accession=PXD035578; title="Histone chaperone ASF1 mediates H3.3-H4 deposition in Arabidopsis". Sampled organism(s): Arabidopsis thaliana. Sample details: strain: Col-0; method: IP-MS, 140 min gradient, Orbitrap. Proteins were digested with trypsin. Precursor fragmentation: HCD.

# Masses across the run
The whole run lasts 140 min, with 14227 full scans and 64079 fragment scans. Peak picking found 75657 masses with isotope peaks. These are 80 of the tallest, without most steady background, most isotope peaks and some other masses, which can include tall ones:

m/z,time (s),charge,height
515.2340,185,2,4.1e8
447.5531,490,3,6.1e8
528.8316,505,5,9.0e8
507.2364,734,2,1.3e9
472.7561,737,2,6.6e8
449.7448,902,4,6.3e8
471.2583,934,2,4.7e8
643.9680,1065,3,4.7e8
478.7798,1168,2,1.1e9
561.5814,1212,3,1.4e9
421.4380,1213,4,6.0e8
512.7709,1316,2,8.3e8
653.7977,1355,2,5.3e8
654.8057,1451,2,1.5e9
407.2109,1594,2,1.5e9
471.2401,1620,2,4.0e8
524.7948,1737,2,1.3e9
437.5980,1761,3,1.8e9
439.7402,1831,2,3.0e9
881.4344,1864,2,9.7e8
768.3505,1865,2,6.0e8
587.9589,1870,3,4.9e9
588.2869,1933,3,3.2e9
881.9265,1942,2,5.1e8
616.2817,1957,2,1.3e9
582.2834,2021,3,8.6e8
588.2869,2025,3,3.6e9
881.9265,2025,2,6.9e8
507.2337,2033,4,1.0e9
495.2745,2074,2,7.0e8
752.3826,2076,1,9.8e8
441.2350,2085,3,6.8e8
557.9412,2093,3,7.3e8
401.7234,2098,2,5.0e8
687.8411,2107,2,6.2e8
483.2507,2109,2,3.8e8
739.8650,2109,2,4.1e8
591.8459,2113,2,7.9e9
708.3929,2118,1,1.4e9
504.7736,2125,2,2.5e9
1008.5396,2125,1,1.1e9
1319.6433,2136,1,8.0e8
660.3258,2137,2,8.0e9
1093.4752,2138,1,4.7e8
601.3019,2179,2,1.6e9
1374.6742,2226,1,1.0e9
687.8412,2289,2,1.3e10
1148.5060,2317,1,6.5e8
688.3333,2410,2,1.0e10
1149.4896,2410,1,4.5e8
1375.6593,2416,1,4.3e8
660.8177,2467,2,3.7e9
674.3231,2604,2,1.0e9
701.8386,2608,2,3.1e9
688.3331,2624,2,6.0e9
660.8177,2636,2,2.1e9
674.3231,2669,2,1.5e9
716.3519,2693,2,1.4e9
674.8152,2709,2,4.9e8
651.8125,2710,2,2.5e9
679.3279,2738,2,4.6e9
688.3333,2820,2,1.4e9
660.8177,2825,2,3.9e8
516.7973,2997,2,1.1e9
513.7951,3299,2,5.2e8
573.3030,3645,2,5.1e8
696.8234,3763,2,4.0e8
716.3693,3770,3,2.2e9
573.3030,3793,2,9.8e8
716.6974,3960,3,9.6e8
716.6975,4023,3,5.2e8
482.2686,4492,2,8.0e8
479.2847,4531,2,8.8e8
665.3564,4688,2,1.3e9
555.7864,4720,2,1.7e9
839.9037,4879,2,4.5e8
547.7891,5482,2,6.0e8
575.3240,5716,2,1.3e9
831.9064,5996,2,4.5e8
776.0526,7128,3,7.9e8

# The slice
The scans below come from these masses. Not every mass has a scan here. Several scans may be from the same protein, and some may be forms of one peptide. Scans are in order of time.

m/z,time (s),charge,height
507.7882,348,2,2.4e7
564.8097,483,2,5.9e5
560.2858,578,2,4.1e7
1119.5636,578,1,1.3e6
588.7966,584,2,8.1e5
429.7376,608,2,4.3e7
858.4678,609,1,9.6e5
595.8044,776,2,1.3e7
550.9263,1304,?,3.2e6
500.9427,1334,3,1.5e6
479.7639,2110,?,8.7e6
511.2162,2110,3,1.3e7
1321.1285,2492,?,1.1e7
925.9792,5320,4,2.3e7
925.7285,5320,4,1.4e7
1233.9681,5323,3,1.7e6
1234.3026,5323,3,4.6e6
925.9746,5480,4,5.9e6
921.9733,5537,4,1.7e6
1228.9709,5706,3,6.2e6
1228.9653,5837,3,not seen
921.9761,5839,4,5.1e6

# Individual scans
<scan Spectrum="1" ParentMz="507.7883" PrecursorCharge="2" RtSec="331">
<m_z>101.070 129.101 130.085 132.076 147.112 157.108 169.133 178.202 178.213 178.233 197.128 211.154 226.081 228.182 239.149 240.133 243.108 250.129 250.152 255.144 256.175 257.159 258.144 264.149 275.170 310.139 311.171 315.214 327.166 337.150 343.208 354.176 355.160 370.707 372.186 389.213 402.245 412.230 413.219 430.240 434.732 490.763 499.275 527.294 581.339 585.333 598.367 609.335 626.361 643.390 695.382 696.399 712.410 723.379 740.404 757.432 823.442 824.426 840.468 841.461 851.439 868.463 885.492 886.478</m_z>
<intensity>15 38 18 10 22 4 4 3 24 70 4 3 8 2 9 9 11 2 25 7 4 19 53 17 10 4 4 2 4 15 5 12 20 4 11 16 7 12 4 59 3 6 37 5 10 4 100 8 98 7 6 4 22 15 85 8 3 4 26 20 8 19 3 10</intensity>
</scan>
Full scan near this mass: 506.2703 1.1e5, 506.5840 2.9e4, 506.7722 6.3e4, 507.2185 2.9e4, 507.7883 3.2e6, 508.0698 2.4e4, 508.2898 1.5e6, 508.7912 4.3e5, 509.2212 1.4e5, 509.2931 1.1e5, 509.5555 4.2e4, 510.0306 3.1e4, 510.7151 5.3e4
Peak labels: [(147.112, "y1"), (275.170, "y2"), (389.213, "y3"), (585.333, "y5"), (256.175, "b2"), (343.208, "b3"), (430.240, "b4"), (527.294, "b5"), (264.149, "b5^2"), (626.361, "b6"), (740.404, "b7"), (370.707, "b7^2"), (868.463, "b8"), (434.732, "b8^2"), (129.101, "y1-H2O"), (130.085, "y1-NH3"), (257.159, "y2-H2O"), (258.144, "y2-NH3"), (372.186, "y3-NH3"), (239.149, "b2-NH3"), (412.230, "b4-H2O"), (413.219, "b4-NH3"), (255.144, "b5-H2O^2"), (609.335, "b6-NH3"), (723.379, "b7-NH3"), (851.439, "b8-NH3"), (228.182, "a2"), (315.214, "a3"), (402.245, "a4"), (598.367, "a6"), (712.410, "a7"), (840.468, "a8"), (499.275, "p-NH3^2"), (169.133, "int. PV-CO"), (197.128, "int. PV"), (243.108, "int. NQ"), (311.171, "int. PVN"), (101.070, "immonium Q")]
Possible identities: {"RVSSPVNQK": "99%"}
Source protein: Protein HIRA (HIRA, Q9LXN4)

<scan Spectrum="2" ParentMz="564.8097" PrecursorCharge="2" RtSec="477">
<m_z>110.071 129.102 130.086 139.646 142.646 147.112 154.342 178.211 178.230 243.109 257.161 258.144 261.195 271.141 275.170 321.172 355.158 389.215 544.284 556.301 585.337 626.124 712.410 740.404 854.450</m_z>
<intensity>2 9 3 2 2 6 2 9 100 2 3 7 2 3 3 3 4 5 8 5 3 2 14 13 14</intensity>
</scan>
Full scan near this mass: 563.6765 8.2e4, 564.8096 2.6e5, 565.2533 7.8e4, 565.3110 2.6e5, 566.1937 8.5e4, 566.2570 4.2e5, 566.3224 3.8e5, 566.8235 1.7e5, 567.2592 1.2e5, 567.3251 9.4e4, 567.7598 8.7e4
Compared with scan 1, the neutral mass is about 114.04 Da heavier. Shared peaks include that scan's y1, y2, y3 and y5. Moved by the same mass, divided by the ion's charge: scan 1's b4 to 544.284 (b5 here), b5^2 to 321.172 (b6^2 here), b6 to 740.404 (b7 here), b7 to 854.450 (b8 here).
Peak labels: [(147.112, "y1"), (275.170, "y2"), (389.215, "y3"), (585.337, "y5"), (544.284, "b5"), (321.172, "b6^2"), (740.404, "b7"), (854.450, "b8"), (129.102, "y1-H2O"), (130.086, "y1-NH3"), (257.161, "y2-H2O"), (258.144, "y2-NH3"), (712.410, "a7"), (556.301, "p-NH3^2")]
Possible identities: {"NRVSSPVNQK": "99%"}
Source protein: Protein HIRA (HIRA, Q9LXN4)

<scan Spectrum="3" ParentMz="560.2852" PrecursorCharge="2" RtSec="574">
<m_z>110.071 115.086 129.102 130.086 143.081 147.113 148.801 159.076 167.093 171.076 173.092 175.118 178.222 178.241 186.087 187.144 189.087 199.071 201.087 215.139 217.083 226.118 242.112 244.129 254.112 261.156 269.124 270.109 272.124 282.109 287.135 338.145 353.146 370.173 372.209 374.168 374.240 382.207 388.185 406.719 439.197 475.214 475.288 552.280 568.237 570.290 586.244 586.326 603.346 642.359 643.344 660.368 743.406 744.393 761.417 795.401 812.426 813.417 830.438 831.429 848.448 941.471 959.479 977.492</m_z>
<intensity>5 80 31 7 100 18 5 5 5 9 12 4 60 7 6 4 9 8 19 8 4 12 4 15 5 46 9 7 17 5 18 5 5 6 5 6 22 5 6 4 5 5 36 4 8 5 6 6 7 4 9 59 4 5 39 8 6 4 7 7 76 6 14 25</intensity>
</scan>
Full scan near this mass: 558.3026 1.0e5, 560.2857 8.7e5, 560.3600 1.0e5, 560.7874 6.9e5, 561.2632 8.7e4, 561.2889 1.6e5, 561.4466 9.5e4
Peak labels: [(147.113, "y1"), (261.156, "y2"), (374.240, "y3"), (475.288, "y4"), (603.346, "y5"), (660.368, "y6"), (761.417, "y7"), (848.448, "y8"), (977.492, "y9"), (143.081, "b2"), (272.124, "b3"), (129.102, "y1-H2O"), (130.086, "y1-NH3"), (642.359, "y6-H2O"), (643.344, "y6-NH3"), (743.406, "y7-H2O"), (744.393, "y7-NH3"), (372.209, "y7-H2O^2"), (830.438, "y8-H2O"), (831.429, "y8-NH3"), (959.479, "y9-H2O"), (254.112, "b3-H2O"), (115.086, "a2"), (244.129, "a3"), (159.076, "int. TG"), (171.076, "int. ST-H2O"), (173.092, "int. AE-CO"), (186.087, "int. GQ"), (187.144, "int. TL-CO"), (189.087, "int. ST"), (199.071, "int. ES-H2O"), (201.087, "int. AE"), (215.139, "int. TL"), (217.083, "int. ES"), (269.124, "int. TGQ-H2O"), (287.135, "int. TGQ"), (374.168, "int. STGQ"), (388.185, "int. TGQT")]
Possible identities: {"AAESTGQTLNK": "99%"}
Source protein: Protein HIRA (HIRA, Q9LXN4)

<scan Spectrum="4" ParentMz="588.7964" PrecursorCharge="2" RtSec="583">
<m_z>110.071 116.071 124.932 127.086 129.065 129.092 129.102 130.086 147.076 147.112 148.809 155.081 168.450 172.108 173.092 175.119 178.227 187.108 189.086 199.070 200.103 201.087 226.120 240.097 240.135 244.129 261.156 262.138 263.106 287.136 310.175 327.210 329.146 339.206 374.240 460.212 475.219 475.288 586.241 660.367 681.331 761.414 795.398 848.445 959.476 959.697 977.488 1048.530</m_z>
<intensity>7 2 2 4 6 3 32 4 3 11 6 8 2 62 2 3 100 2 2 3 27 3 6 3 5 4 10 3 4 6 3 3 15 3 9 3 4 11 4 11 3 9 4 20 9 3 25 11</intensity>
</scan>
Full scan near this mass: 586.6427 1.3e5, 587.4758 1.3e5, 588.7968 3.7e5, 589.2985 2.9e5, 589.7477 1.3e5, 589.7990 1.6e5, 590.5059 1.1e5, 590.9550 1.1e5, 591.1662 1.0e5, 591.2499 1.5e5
Against scan 3, this peptide measures about 57.02 Da heavier. The peaks in common include scan 3's y1, y2, y3, y4, y6, y7, y8 and y9. Moved by the same mass: that scan's b2 to 200.103, b3 to 329.146.
Peak labels: [(147.112, "y1"), (261.156, "y2"), (374.240, "y3"), (475.288, "y4"), (660.367, "y6"), (761.414, "y7"), (848.445, "y8"), (977.488, "y9"), (1048.530, "y10"), (129.065, "b1"), (200.103, "b2"), (329.146, "b3"), (129.102, "y1-H2O"), (130.086, "y1-NH3"), (244.129, "y2-NH3"), (959.476, "y9-H2O"), (172.108, "a2"), (173.092, "int. AE-CO"), (189.086, "int. ST"), (201.087, "int. AE"), (287.136, "int. TGQ")]
Possible identities: {"[Carbamidomethyl]-AAESTGQTLNK": "85%", "other": "15%"}
Source protein: Protein HIRA (HIRA, Q9LXN4)

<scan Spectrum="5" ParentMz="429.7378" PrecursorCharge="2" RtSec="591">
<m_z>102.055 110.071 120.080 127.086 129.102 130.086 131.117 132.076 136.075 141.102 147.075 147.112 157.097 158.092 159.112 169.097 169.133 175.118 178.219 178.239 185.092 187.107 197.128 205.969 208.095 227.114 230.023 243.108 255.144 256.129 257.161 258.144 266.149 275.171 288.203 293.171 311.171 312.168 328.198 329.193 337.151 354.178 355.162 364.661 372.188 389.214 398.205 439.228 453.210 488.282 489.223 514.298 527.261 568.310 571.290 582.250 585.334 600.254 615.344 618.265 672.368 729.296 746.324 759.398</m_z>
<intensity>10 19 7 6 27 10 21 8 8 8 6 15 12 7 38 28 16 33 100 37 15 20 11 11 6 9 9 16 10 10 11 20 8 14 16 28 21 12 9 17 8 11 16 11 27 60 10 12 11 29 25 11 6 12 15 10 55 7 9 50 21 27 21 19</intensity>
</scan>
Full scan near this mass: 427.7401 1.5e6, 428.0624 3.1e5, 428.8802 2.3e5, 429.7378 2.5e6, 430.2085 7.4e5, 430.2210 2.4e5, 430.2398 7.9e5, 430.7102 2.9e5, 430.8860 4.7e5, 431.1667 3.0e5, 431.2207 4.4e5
Against scan 1, this peptide measures about 156.10 Da lighter. The peaks in common include that scan's y1, y2, y3 and y5. Moved by the same mass: that scan's b3 to 187.107 (b2 here).
Peak labels: [(147.112, "y1"), (275.171, "y2"), (389.214, "y3"), (488.282, "y4"), (585.334, "y5"), (293.171, "y5^2"), (672.368, "y6"), (759.398, "y7"), (187.107, "b2"), (129.102, "y1-H2O"), (130.086, "y1-NH3"), (257.161, "y2-H2O"), (258.144, "y2-NH3"), (372.188, "y3-NH3"), (568.310, "y5-NH3"), (169.097, "b2-H2O"), (256.129, "b3-H2O"), (159.112, "a2"), (311.171, "int. PVN"), (398.205, "int. SPVN"), (439.228, "int. PVNQ")]
Possible identities: {"VSSPVNQK": "99%"}
Source protein: Protein HIRA (HIRA, Q9LXN4)
Probably co-isolated: LQEC[Carbamidomethyl]GPR, 2+, precursor 430.21. Ions: y1 175.118, y3 329.193, y4 489.223, y5 618.265, y6 746.324

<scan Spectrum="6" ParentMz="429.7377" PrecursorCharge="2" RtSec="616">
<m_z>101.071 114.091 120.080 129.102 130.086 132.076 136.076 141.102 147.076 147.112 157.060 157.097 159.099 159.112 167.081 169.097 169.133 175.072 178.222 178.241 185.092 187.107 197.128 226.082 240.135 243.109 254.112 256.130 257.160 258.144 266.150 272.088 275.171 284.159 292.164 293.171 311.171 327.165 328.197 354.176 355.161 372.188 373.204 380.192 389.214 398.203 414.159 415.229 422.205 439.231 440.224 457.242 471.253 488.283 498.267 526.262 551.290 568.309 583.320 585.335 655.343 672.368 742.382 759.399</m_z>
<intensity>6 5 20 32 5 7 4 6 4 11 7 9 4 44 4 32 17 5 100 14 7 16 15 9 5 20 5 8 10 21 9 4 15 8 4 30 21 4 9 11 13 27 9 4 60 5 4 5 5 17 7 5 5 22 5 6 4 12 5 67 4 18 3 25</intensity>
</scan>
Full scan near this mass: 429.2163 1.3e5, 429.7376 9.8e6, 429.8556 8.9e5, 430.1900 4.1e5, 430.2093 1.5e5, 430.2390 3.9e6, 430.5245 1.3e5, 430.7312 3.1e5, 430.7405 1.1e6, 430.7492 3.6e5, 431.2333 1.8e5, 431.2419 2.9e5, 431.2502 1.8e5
The same precursor as scan 5 and at about the same time. The peaks in common include scan 5's y1, y2, y3, y4, y5, y5^2, y6 and y7.
Peak labels: [(147.112, "y1"), (275.171, "y2"), (389.214, "y3"), (488.283, "y4"), (585.335, "y5"), (293.171, "y5^2"), (672.368, "y6"), (759.399, "y7"), (187.107, "b2"), (129.102, "y1-H2O"), (130.086, "y1-NH3"), (257.160, "y2-H2O"), (258.144, "y2-NH3"), (372.188, "y3-NH3"), (471.253, "y4-NH3"), (568.309, "y5-NH3"), (655.343, "y6-NH3"), (169.097, "b2-H2O"), (256.130, "b3-H2O"), (159.112, "a2"), (147.076, "int. SS-CO"), (157.060, "int. SS-H2O"), (157.097, "int. SP-CO"), (167.081, "int. SP-H2O"), (169.133, "int. PV-CO"), (175.072, "int. SS"), (185.092, "int. SP"), (197.128, "int. PV"), (243.109, "int. NQ"), (266.150, "int. SPV-H2O"), (284.159, "int. SPV"), (311.171, "int. PVN"), (398.203, "int. SPVN"), (439.231, "int. PVNQ"), (101.071, "immonium Q")]
Possible identities: {"VSSPVNQK": "99%"}
Source protein: Protein HIRA (HIRA, Q9LXN4)

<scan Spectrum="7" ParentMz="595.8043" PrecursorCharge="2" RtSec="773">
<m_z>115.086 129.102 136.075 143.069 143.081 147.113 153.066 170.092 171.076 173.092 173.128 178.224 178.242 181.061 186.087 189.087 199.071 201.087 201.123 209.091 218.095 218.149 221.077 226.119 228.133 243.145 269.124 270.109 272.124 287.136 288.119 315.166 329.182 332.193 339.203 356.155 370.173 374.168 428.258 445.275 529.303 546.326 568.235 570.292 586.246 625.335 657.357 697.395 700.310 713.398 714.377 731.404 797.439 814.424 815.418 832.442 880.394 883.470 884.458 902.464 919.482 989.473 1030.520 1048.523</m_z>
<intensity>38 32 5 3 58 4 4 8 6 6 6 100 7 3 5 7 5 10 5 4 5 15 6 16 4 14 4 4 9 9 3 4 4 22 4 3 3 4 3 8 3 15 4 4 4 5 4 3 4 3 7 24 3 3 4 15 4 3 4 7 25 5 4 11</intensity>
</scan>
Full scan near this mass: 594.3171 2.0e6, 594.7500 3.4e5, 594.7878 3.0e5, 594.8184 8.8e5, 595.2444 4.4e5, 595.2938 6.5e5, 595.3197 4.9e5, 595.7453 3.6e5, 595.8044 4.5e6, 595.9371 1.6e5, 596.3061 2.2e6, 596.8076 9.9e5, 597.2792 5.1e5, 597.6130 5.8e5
Against scan 3, the neutral mass is about 71.04 Da heavier. Recurring here: that scan's b2 and b3. Shifted by that mass: scan 3's y1 to 218.149 (y2 here), y2 to 332.193 (y3 here), y3 to 445.275 (y4 here), y4 to 546.326 (y5 here), y6 to 731.404 (y7 here).
Peak labels: [(218.149, "y2"), (332.193, "y3"), (445.275, "y4"), (546.326, "y5"), (731.404, "y7"), (919.482, "y9"), (1048.523, "y10"), (143.081, "b2"), (272.124, "b3"), (201.123, "y2-NH3"), (315.166, "y3-NH3"), (657.357, "y6-NH3"), (329.182, "y6-NH3^2"), (713.398, "y7-H2O"), (714.377, "y7-NH3"), (815.418, "y8-NH3"), (902.464, "y9-NH3"), (1030.520, "y10-H2O"), (115.086, "a2"), (171.076, "int. ST-H2O"), (173.092, "int. AE-CO"), (186.087, "int. GQ"), (189.087, "int. ST"), (201.087, "int. AE"), (228.133, "int. LN"), (243.145, "int. NK"), (269.124, "int. TGQ-H2O"), (270.109, "int. AES-H2O"), (287.136, "int. TGQ"), (288.119, "int. AES"), (374.168, "int. STGQ")]
Possible identities: {"AAESTGQTLNKA": "99%"}
Source protein: Protein HIRA (HIRA, Q9LXN4)

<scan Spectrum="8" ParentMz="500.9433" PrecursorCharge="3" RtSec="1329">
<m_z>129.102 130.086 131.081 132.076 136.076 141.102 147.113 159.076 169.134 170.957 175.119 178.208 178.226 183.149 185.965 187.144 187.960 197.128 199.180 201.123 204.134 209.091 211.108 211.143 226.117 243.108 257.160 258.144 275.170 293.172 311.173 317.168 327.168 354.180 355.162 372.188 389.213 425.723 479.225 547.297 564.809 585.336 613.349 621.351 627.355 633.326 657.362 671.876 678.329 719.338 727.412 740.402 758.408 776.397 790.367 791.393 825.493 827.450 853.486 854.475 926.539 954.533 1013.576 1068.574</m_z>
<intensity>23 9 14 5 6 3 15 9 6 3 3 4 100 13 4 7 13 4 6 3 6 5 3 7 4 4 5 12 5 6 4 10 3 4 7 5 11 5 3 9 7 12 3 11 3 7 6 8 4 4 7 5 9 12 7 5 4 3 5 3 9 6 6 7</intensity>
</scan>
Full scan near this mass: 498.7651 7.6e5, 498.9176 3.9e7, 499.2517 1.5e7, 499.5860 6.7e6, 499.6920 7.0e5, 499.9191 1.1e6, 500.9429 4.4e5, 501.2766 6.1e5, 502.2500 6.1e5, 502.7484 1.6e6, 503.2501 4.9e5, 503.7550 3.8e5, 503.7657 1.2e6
Against scan 2, this peptide measures about 372.20 Da heavier. Shared peaks include that scan's y1, y2, y3 and y5.
Peak labels: [(147.113, "y1"), (275.170, "y2"), (389.213, "y3"), (585.336, "y5"), (293.172, "y5^2"), (564.809, "y10^2"), (621.351, "y11^2"), (671.876, "y12^2"), (159.076, "b2"), (129.102, "y1-H2O"), (130.086, "y1-NH3"), (257.160, "y2-H2O"), (258.144, "y2-NH3"), (372.188, "y3-NH3"), (131.081, "a2"), (311.173, "int. PVN")]
Possible identities: {"ASTLNRVSSPVNQK": "99%"}
Source protein: Protein HIRA (HIRA, Q9LXN4)

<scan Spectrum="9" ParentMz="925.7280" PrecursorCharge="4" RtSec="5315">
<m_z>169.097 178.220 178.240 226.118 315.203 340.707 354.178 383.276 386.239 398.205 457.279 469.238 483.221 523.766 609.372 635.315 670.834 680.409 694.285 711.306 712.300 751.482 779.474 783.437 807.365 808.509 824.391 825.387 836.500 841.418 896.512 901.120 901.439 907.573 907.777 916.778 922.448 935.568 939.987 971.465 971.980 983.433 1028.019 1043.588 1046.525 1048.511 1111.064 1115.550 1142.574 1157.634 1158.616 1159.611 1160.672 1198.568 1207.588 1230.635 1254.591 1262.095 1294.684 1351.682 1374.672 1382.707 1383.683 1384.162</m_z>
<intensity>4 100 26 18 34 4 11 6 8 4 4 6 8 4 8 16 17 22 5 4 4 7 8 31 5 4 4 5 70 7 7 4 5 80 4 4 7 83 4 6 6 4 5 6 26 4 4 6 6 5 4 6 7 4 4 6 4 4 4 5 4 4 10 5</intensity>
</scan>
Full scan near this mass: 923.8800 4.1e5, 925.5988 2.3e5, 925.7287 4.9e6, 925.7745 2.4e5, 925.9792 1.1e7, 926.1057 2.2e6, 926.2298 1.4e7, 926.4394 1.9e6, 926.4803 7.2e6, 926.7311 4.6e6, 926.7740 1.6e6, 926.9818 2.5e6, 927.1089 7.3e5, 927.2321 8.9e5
Peak labels: [(315.203, "y3"), (386.239, "y4"), (457.279, "y5"), (783.437, "y9"), (896.512, "y10"), (1043.588, "y11"), (1157.634, "y12"), (1294.684, "y13"), (841.418, "y17^2"), (1028.019, "y20^2"), (922.448, "y26^3"), (383.276, "b3"), (609.372, "b5"), (680.409, "b6"), (340.707, "b6^2"), (779.474, "b7"), (836.500, "b8"), (935.568, "b9"), (1160.672, "b11"), (1262.095, "y24-NH3^2"), (751.482, "a7"), (808.509, "a8"), (907.573, "a9"), (169.097, "int. PA"), (226.118, "int. PQ"), (354.178, "int. PQQ"), (398.205, "int. PASAA"), (469.238, "int. PASAAA"), (483.221, "int. PQQE"), (711.306, "int. PQQENN")]
Possible identities: {"RIIPEAVGVPQQENNIM[Oxidation]INGESHNFLPASAAAPAK": "99%"}
Source protein: Protein HIRA (HIRA, Q9LXN4)

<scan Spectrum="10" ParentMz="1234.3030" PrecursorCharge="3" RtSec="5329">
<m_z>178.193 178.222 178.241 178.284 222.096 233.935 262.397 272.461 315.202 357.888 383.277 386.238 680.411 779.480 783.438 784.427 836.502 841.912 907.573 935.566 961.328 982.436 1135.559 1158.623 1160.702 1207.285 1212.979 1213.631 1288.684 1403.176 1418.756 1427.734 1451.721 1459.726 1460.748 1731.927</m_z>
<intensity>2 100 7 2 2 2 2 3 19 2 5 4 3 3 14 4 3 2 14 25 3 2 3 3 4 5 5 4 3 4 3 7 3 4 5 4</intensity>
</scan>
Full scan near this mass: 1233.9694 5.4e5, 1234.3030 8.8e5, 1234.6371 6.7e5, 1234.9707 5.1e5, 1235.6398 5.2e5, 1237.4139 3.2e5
Peak labels: [(315.202, "y3"), (386.238, "y4"), (783.438, "y9"), (1158.623, "y12"), (841.912, "y17^2"), (383.277, "b3"), (680.411, "b6"), (779.480, "b7"), (836.502, "b8"), (935.566, "b9"), (1403.176, "b25^2"), (1459.726, "b26^2"), (907.573, "a9")]
Possible identities: {"RIIPEAVGVPQQENNIM[Oxidation]INGESHN[Deamidated]FLPASAAAPAK": "50%", "RIIPEAVGVPQQENNIM[Oxidation]IN[Deamidated]GESHNFLPASAAAPAK": "25%", "RIIPEAVGVPQQENNIM[Oxidation]INGESHNFLPASAAAPAK picked at isotope +1": "10%", "other": "15%"}
Source protein: Protein HIRA (HIRA, Q9LXN4)

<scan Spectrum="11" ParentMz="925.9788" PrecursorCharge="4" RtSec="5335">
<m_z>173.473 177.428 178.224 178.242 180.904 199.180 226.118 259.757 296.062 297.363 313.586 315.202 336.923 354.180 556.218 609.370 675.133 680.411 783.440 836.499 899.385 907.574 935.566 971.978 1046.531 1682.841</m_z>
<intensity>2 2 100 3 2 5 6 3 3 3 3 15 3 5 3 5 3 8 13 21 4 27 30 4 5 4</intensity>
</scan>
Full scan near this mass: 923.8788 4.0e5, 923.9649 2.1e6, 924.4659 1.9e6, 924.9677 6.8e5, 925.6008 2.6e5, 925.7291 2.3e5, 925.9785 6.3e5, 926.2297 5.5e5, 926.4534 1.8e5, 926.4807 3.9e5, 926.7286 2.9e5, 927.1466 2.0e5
Peak labels: [(315.202, "y3"), (783.440, "y9"), (609.370, "b5"), (680.411, "b6"), (836.499, "b8"), (935.566, "b9"), (907.574, "a9"), (354.180, "int. PQQ")]
Possible identities: {"RIIPEAVGVPQQENNIM[Oxidation]INGESHNFLPASAAAPAK picked at isotope +1": "55%", "other": "45%"}
Source protein: Protein HIRA (HIRA, Q9LXN4), if the peptide is right

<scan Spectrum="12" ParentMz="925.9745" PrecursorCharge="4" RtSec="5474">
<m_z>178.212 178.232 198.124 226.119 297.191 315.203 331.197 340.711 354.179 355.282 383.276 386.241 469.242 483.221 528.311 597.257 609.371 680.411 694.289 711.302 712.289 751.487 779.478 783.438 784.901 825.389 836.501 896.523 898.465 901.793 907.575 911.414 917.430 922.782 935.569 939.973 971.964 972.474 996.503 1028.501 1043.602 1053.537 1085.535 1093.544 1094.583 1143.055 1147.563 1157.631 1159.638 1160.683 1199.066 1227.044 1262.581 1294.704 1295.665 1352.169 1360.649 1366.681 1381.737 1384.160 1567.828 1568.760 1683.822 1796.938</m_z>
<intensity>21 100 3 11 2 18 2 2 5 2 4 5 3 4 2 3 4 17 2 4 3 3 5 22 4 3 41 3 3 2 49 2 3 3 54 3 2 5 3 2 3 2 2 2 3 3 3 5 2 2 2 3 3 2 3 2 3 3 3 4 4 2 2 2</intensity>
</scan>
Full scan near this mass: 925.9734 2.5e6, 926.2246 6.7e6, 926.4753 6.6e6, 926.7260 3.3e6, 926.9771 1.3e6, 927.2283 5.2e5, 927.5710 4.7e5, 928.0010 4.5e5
Relative to scan 9, this peptide measures about 0.99 Da heavier. The peaks in common include that scan's b11, y3, y4, y9, y10, y11, y12 and y13. Shifted by that mass, divided by the ion's charge: that scan's y20^2 to 1028.501, y26^3 to 922.782.
Peak labels: [(315.203, "y3"), (386.241, "y4"), (528.311, "y6"), (783.438, "y9"), (896.523, "y10"), (1043.602, "y11"), (1157.631, "y12"), (1294.704, "y13"), (1381.737, "y14"), (898.465, "y18^2"), (971.964, "y19^2"), (1028.501, "y20^2"), (1085.535, "y21^2"), (922.782, "y26^3"), (383.276, "b3"), (609.371, "b5"), (680.411, "b6"), (340.711, "b6^2"), (779.478, "b7"), (836.501, "b8"), (935.569, "b9"), (1160.683, "b11"), (297.191, "y3-H2O"), (939.973, "y19-CH4SO^2"), (1053.537, "y21-CH4SO^2"), (1262.581, "y24-NH3^2"), (355.282, "a3"), (751.487, "a7"), (907.575, "a9"), (198.124, "int. PQ-CO"), (226.119, "int. PQ"), (354.179, "int. PQQ"), (469.242, "int. PASAAA"), (483.221, "int. PQQE"), (972.474, "y19^2 M+1")]
Possible identities: {"RIIPEAVGVPQQENNIM[Oxidation]IN[Deamidated]GESHNFLPASAAAPAK": "65%", "other": "35%"}
Source protein: Protein HIRA (HIRA, Q9LXN4), if the peptide is right

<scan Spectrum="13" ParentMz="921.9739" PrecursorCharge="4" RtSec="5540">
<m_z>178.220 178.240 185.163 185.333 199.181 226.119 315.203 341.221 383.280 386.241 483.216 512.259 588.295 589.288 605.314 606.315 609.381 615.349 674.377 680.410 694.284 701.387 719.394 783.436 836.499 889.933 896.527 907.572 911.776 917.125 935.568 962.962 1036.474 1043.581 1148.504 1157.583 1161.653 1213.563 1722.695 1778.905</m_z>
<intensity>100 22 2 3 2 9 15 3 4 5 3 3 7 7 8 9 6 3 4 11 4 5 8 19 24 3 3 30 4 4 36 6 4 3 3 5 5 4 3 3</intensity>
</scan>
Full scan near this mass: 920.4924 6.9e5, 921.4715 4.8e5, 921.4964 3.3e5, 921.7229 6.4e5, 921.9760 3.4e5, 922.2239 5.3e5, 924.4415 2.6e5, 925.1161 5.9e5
Peak labels: [(315.203, "y3"), (386.241, "y4"), (615.349, "y7"), (783.436, "y9"), (896.527, "y10"), (1043.581, "y11"), (383.280, "b3"), (680.410, "b6"), (836.499, "b8"), (935.568, "b9"), (889.933, "y18-NH3^2"), (907.572, "a9"), (512.259, "int. HNFL")]
Possible identities: {"RIIPEAVGVPQQENNIMIN[Deamidated]GESHNFLPASAAAPAK": "40%", "RIIPEAVGVPQ[Deamidated]QENNIMINGESHNFLPASAAAPAK": "15%", "RIIPEAVGVPQQEN[Deamidated]NIMINGESHNFLPASAAAPAK": "10%", "RIIPEAVGVPQQENNIMINGESHN[Deamidated]FLPASAAAPAK": "10%", "other": "25%"}
Source protein: Protein HIRA (HIRA, Q9LXN4), if the peptide is right

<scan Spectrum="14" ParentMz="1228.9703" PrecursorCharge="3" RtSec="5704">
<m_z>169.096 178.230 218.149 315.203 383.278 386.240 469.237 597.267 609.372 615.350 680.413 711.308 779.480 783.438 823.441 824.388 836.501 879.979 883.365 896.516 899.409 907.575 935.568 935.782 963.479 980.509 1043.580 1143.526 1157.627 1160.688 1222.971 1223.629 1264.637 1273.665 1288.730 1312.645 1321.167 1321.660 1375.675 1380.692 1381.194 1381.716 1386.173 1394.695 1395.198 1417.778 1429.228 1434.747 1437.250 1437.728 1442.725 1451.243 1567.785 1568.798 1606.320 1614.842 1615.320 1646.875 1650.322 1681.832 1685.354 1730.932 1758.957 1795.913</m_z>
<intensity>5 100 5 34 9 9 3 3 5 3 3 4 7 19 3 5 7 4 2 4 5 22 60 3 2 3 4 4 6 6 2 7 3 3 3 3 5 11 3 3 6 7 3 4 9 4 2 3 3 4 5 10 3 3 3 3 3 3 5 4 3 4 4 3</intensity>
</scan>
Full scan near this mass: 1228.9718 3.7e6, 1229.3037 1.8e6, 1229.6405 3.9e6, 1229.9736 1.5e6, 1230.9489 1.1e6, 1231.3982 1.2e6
Peak labels: [(218.149, "y2"), (315.203, "y3"), (386.240, "y4"), (615.350, "y7"), (783.438, "y9"), (896.516, "y10"), (1043.580, "y11"), (1157.627, "y12"), (1381.716, "y14"), (1567.785, "y16"), (1681.832, "y17"), (963.479, "y19^2"), (383.278, "b3"), (609.372, "b5"), (680.413, "b6"), (779.480, "b7"), (836.501, "b8"), (935.568, "b9"), (1160.688, "b11"), (1288.730, "b12"), (1417.778, "b13"), (823.441, "b15^2"), (1758.957, "b16"), (879.979, "b16^2"), (1321.167, "b24^2"), (1394.695, "b25^2"), (1451.243, "b26^2"), (1685.354, "b32^2"), (1312.645, "b24-NH3^2"), (1386.173, "b25-NH3^2"), (1442.725, "b26-NH3^2"), (907.575, "a9"), (1222.971, "p-NH3^3"), (169.096, "int. PA"), (469.237, "int. PASAAA"), (597.267, "int. PQQEN"), (711.308, "int. PQQENN"), (1321.660, "b24^2 M+1"), (1395.198, "b25^2 M+1"), (1568.798, "y16 M+1")]
Possible identities: {"RIIPEAVGVPQQENNIMINGESHNFLPASAAAPAK picked at isotope +1": "99%"}
Source protein: Protein HIRA (HIRA, Q9LXN4)

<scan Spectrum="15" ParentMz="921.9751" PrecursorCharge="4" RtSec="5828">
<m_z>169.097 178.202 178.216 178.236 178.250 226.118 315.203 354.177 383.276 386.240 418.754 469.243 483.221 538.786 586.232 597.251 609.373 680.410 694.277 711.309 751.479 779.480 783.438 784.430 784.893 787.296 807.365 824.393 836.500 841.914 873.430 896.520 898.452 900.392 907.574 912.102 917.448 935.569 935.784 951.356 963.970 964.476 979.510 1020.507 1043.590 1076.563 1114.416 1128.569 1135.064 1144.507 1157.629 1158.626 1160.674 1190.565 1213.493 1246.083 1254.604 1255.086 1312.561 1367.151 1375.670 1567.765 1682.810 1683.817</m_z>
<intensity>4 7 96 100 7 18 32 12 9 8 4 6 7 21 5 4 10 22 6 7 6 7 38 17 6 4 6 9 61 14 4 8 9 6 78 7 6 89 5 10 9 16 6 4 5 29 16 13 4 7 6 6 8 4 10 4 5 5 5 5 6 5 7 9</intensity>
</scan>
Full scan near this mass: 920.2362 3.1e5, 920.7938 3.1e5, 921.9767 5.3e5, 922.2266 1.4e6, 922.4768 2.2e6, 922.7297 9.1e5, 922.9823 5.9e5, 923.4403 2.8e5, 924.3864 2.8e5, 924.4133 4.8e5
Against scan 9, the neutral mass is about 15.01 Da lighter. Shared peaks include scan 9's b9, b11, y3, y4, y9, y10, y11 and y12. Shifted by that mass, divided by the ion's charge: scan 9's y20^2 to 1020.507, y26^3 to 917.448.
Peak labels: [(315.203, "y3"), (386.240, "y4"), (783.438, "y9"), (896.520, "y10"), (1043.590, "y11"), (1157.629, "y12"), (1682.810, "y17"), (841.914, "y17^2"), (898.452, "y18^2"), (963.970, "y19^2"), (1020.507, "y20^2"), (1375.670, "y26^2"), (917.448, "y26^3"), (383.276, "b3"), (609.373, "b5"), (680.410, "b6"), (779.480, "b7"), (836.500, "b8"), (418.754, "b8^2"), (935.569, "b9"), (1160.674, "b11"), (1190.565, "y23-NH3^2"), (1254.604, "y24-NH3^2"), (1367.151, "y26-NH3^2"), (751.479, "a7"), (907.574, "a9"), (354.177, "int. PQQ"), (469.243, "int. PASAAA"), (483.221, "int. PQQE"), (711.309, "int. PQQENN"), (964.476, "y19^2 M+1"), (1158.626, "y12 M+1"), (1683.817, "y17 M+1")]
Possible identities: {"RIIPEAVGVPQQENNIMIN[Deamidated]GESHNFLPASAAAPAK": "60%", "RIIPEAVGVPQQENNIMINGESHN[Deamidated]FLPASAAAPAK": "35%"}
Source protein: Protein HIRA (HIRA, Q9LXN4)

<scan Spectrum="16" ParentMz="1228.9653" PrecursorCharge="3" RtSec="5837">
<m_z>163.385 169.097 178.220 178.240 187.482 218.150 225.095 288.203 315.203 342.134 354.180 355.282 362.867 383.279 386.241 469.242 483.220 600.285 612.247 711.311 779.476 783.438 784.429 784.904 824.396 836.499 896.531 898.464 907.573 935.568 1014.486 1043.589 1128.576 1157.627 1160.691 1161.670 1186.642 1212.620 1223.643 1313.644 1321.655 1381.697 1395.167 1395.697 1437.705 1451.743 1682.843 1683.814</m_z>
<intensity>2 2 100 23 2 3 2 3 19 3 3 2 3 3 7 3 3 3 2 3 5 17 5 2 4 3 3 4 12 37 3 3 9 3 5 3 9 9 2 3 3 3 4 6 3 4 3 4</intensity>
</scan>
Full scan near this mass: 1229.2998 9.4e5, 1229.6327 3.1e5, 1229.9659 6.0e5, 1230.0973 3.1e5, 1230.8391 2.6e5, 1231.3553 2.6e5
Compared with scan 9, the neutral mass is about 15.01 Da lighter. Shared peaks include that scan's b9, b11, y3, y4, y9, y10, y11 and y12.
Peak labels: [(218.150, "y2"), (315.203, "y3"), (386.241, "y4"), (783.438, "y9"), (896.531, "y10"), (1043.589, "y11"), (1157.627, "y12"), (1381.697, "y14"), (1682.843, "y17"), (898.464, "y18^2"), (383.279, "b3"), (779.476, "b7"), (836.499, "b8"), (935.568, "b9"), (1160.691, "b11"), (1321.655, "b24^2"), (1395.167, "b25^2"), (1451.743, "b26^2"), (355.282, "a3"), (907.573, "a9"), (354.180, "int. PQQ"), (469.242, "int. PASAAA"), (483.220, "int. PQQE"), (711.311, "int. PQQENN")]
Possible identities: {"RIIPEAVGVPQQENNIMIN[Deamidated]GESHNFLPASAAAPAK": "55%", "RIIPEAVGVPQQEN[Deamidated]NIMINGESHNFLPASAAAPAK": "5%", "RIIPEAVGVPQQENN[Deamidated]IMINGESHNFLPASAAAPAK": "5%", "other": "35%"}
Source protein: Protein HIRA (HIRA, Q9LXN4), if the peptide is right

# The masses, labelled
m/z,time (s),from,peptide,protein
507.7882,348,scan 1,RVSSPVNQK,HIRA
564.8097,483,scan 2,NRVSSPVNQK,HIRA
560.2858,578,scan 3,AAESTGQTLNK,HIRA
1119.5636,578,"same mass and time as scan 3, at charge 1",AAESTGQTLNK,HIRA
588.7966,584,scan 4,[Carbamidomethyl]-AAESTGQTLNK,HIRA
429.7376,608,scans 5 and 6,VSSPVNQK,HIRA
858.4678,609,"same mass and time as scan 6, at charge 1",VSSPVNQK,HIRA
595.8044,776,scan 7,AAESTGQTLNKA,HIRA
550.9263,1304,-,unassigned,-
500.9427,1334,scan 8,ASTLNRVSSPVNQK,HIRA
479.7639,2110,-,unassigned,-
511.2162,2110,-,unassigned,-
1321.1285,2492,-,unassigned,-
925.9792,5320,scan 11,RIIPEAVGVPQQENNIM[Oxidation]INGESHNFLPASAAAPAK picked at isotope +1 (uncertain),"HIRA, if the peptide is right"
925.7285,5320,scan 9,RIIPEAVGVPQQENNIM[Oxidation]INGESHNFLPASAAAPAK,HIRA
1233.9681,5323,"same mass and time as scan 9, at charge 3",RIIPEAVGVPQQENNIM[Oxidation]INGESHNFLPASAAAPAK,HIRA
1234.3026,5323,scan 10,RIIPEAVGVPQQENNIM[Oxidation]INGESHN[Deamidated]FLPASAAAPAK (uncertain),HIRA
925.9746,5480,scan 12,RIIPEAVGVPQQENNIM[Oxidation]IN[Deamidated]GESHNFLPASAAAPAK (uncertain),"HIRA, if the peptide is right"
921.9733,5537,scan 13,RIIPEAVGVPQQENNIMIN[Deamidated]GESHNFLPASAAAPAK (only a guess),"HIRA, if the peptide is right"
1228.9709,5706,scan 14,RIIPEAVGVPQQENNIMINGESHNFLPASAAAPAK picked at isotope +1,HIRA
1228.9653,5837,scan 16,RIIPEAVGVPQQENNIMIN[Deamidated]GESHNFLPASAAAPAK (uncertain),"HIRA, if the peptide is right"
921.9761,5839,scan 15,RIIPEAVGVPQQENNIMIN[Deamidated]GESHNFLPASAAAPAK (site uncertain),HIRA

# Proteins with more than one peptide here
- Scans 1, 2, 3, 4, 5, 6, 7, 8, 9, 10, 14 and 15: 7 peptides of Protein HIRA (HIRA, Q9LXN4). These scans cover residues 452-476 and 486-520 of its 1024 residues. Scans 11, 12, 13 and 16 may belong here too.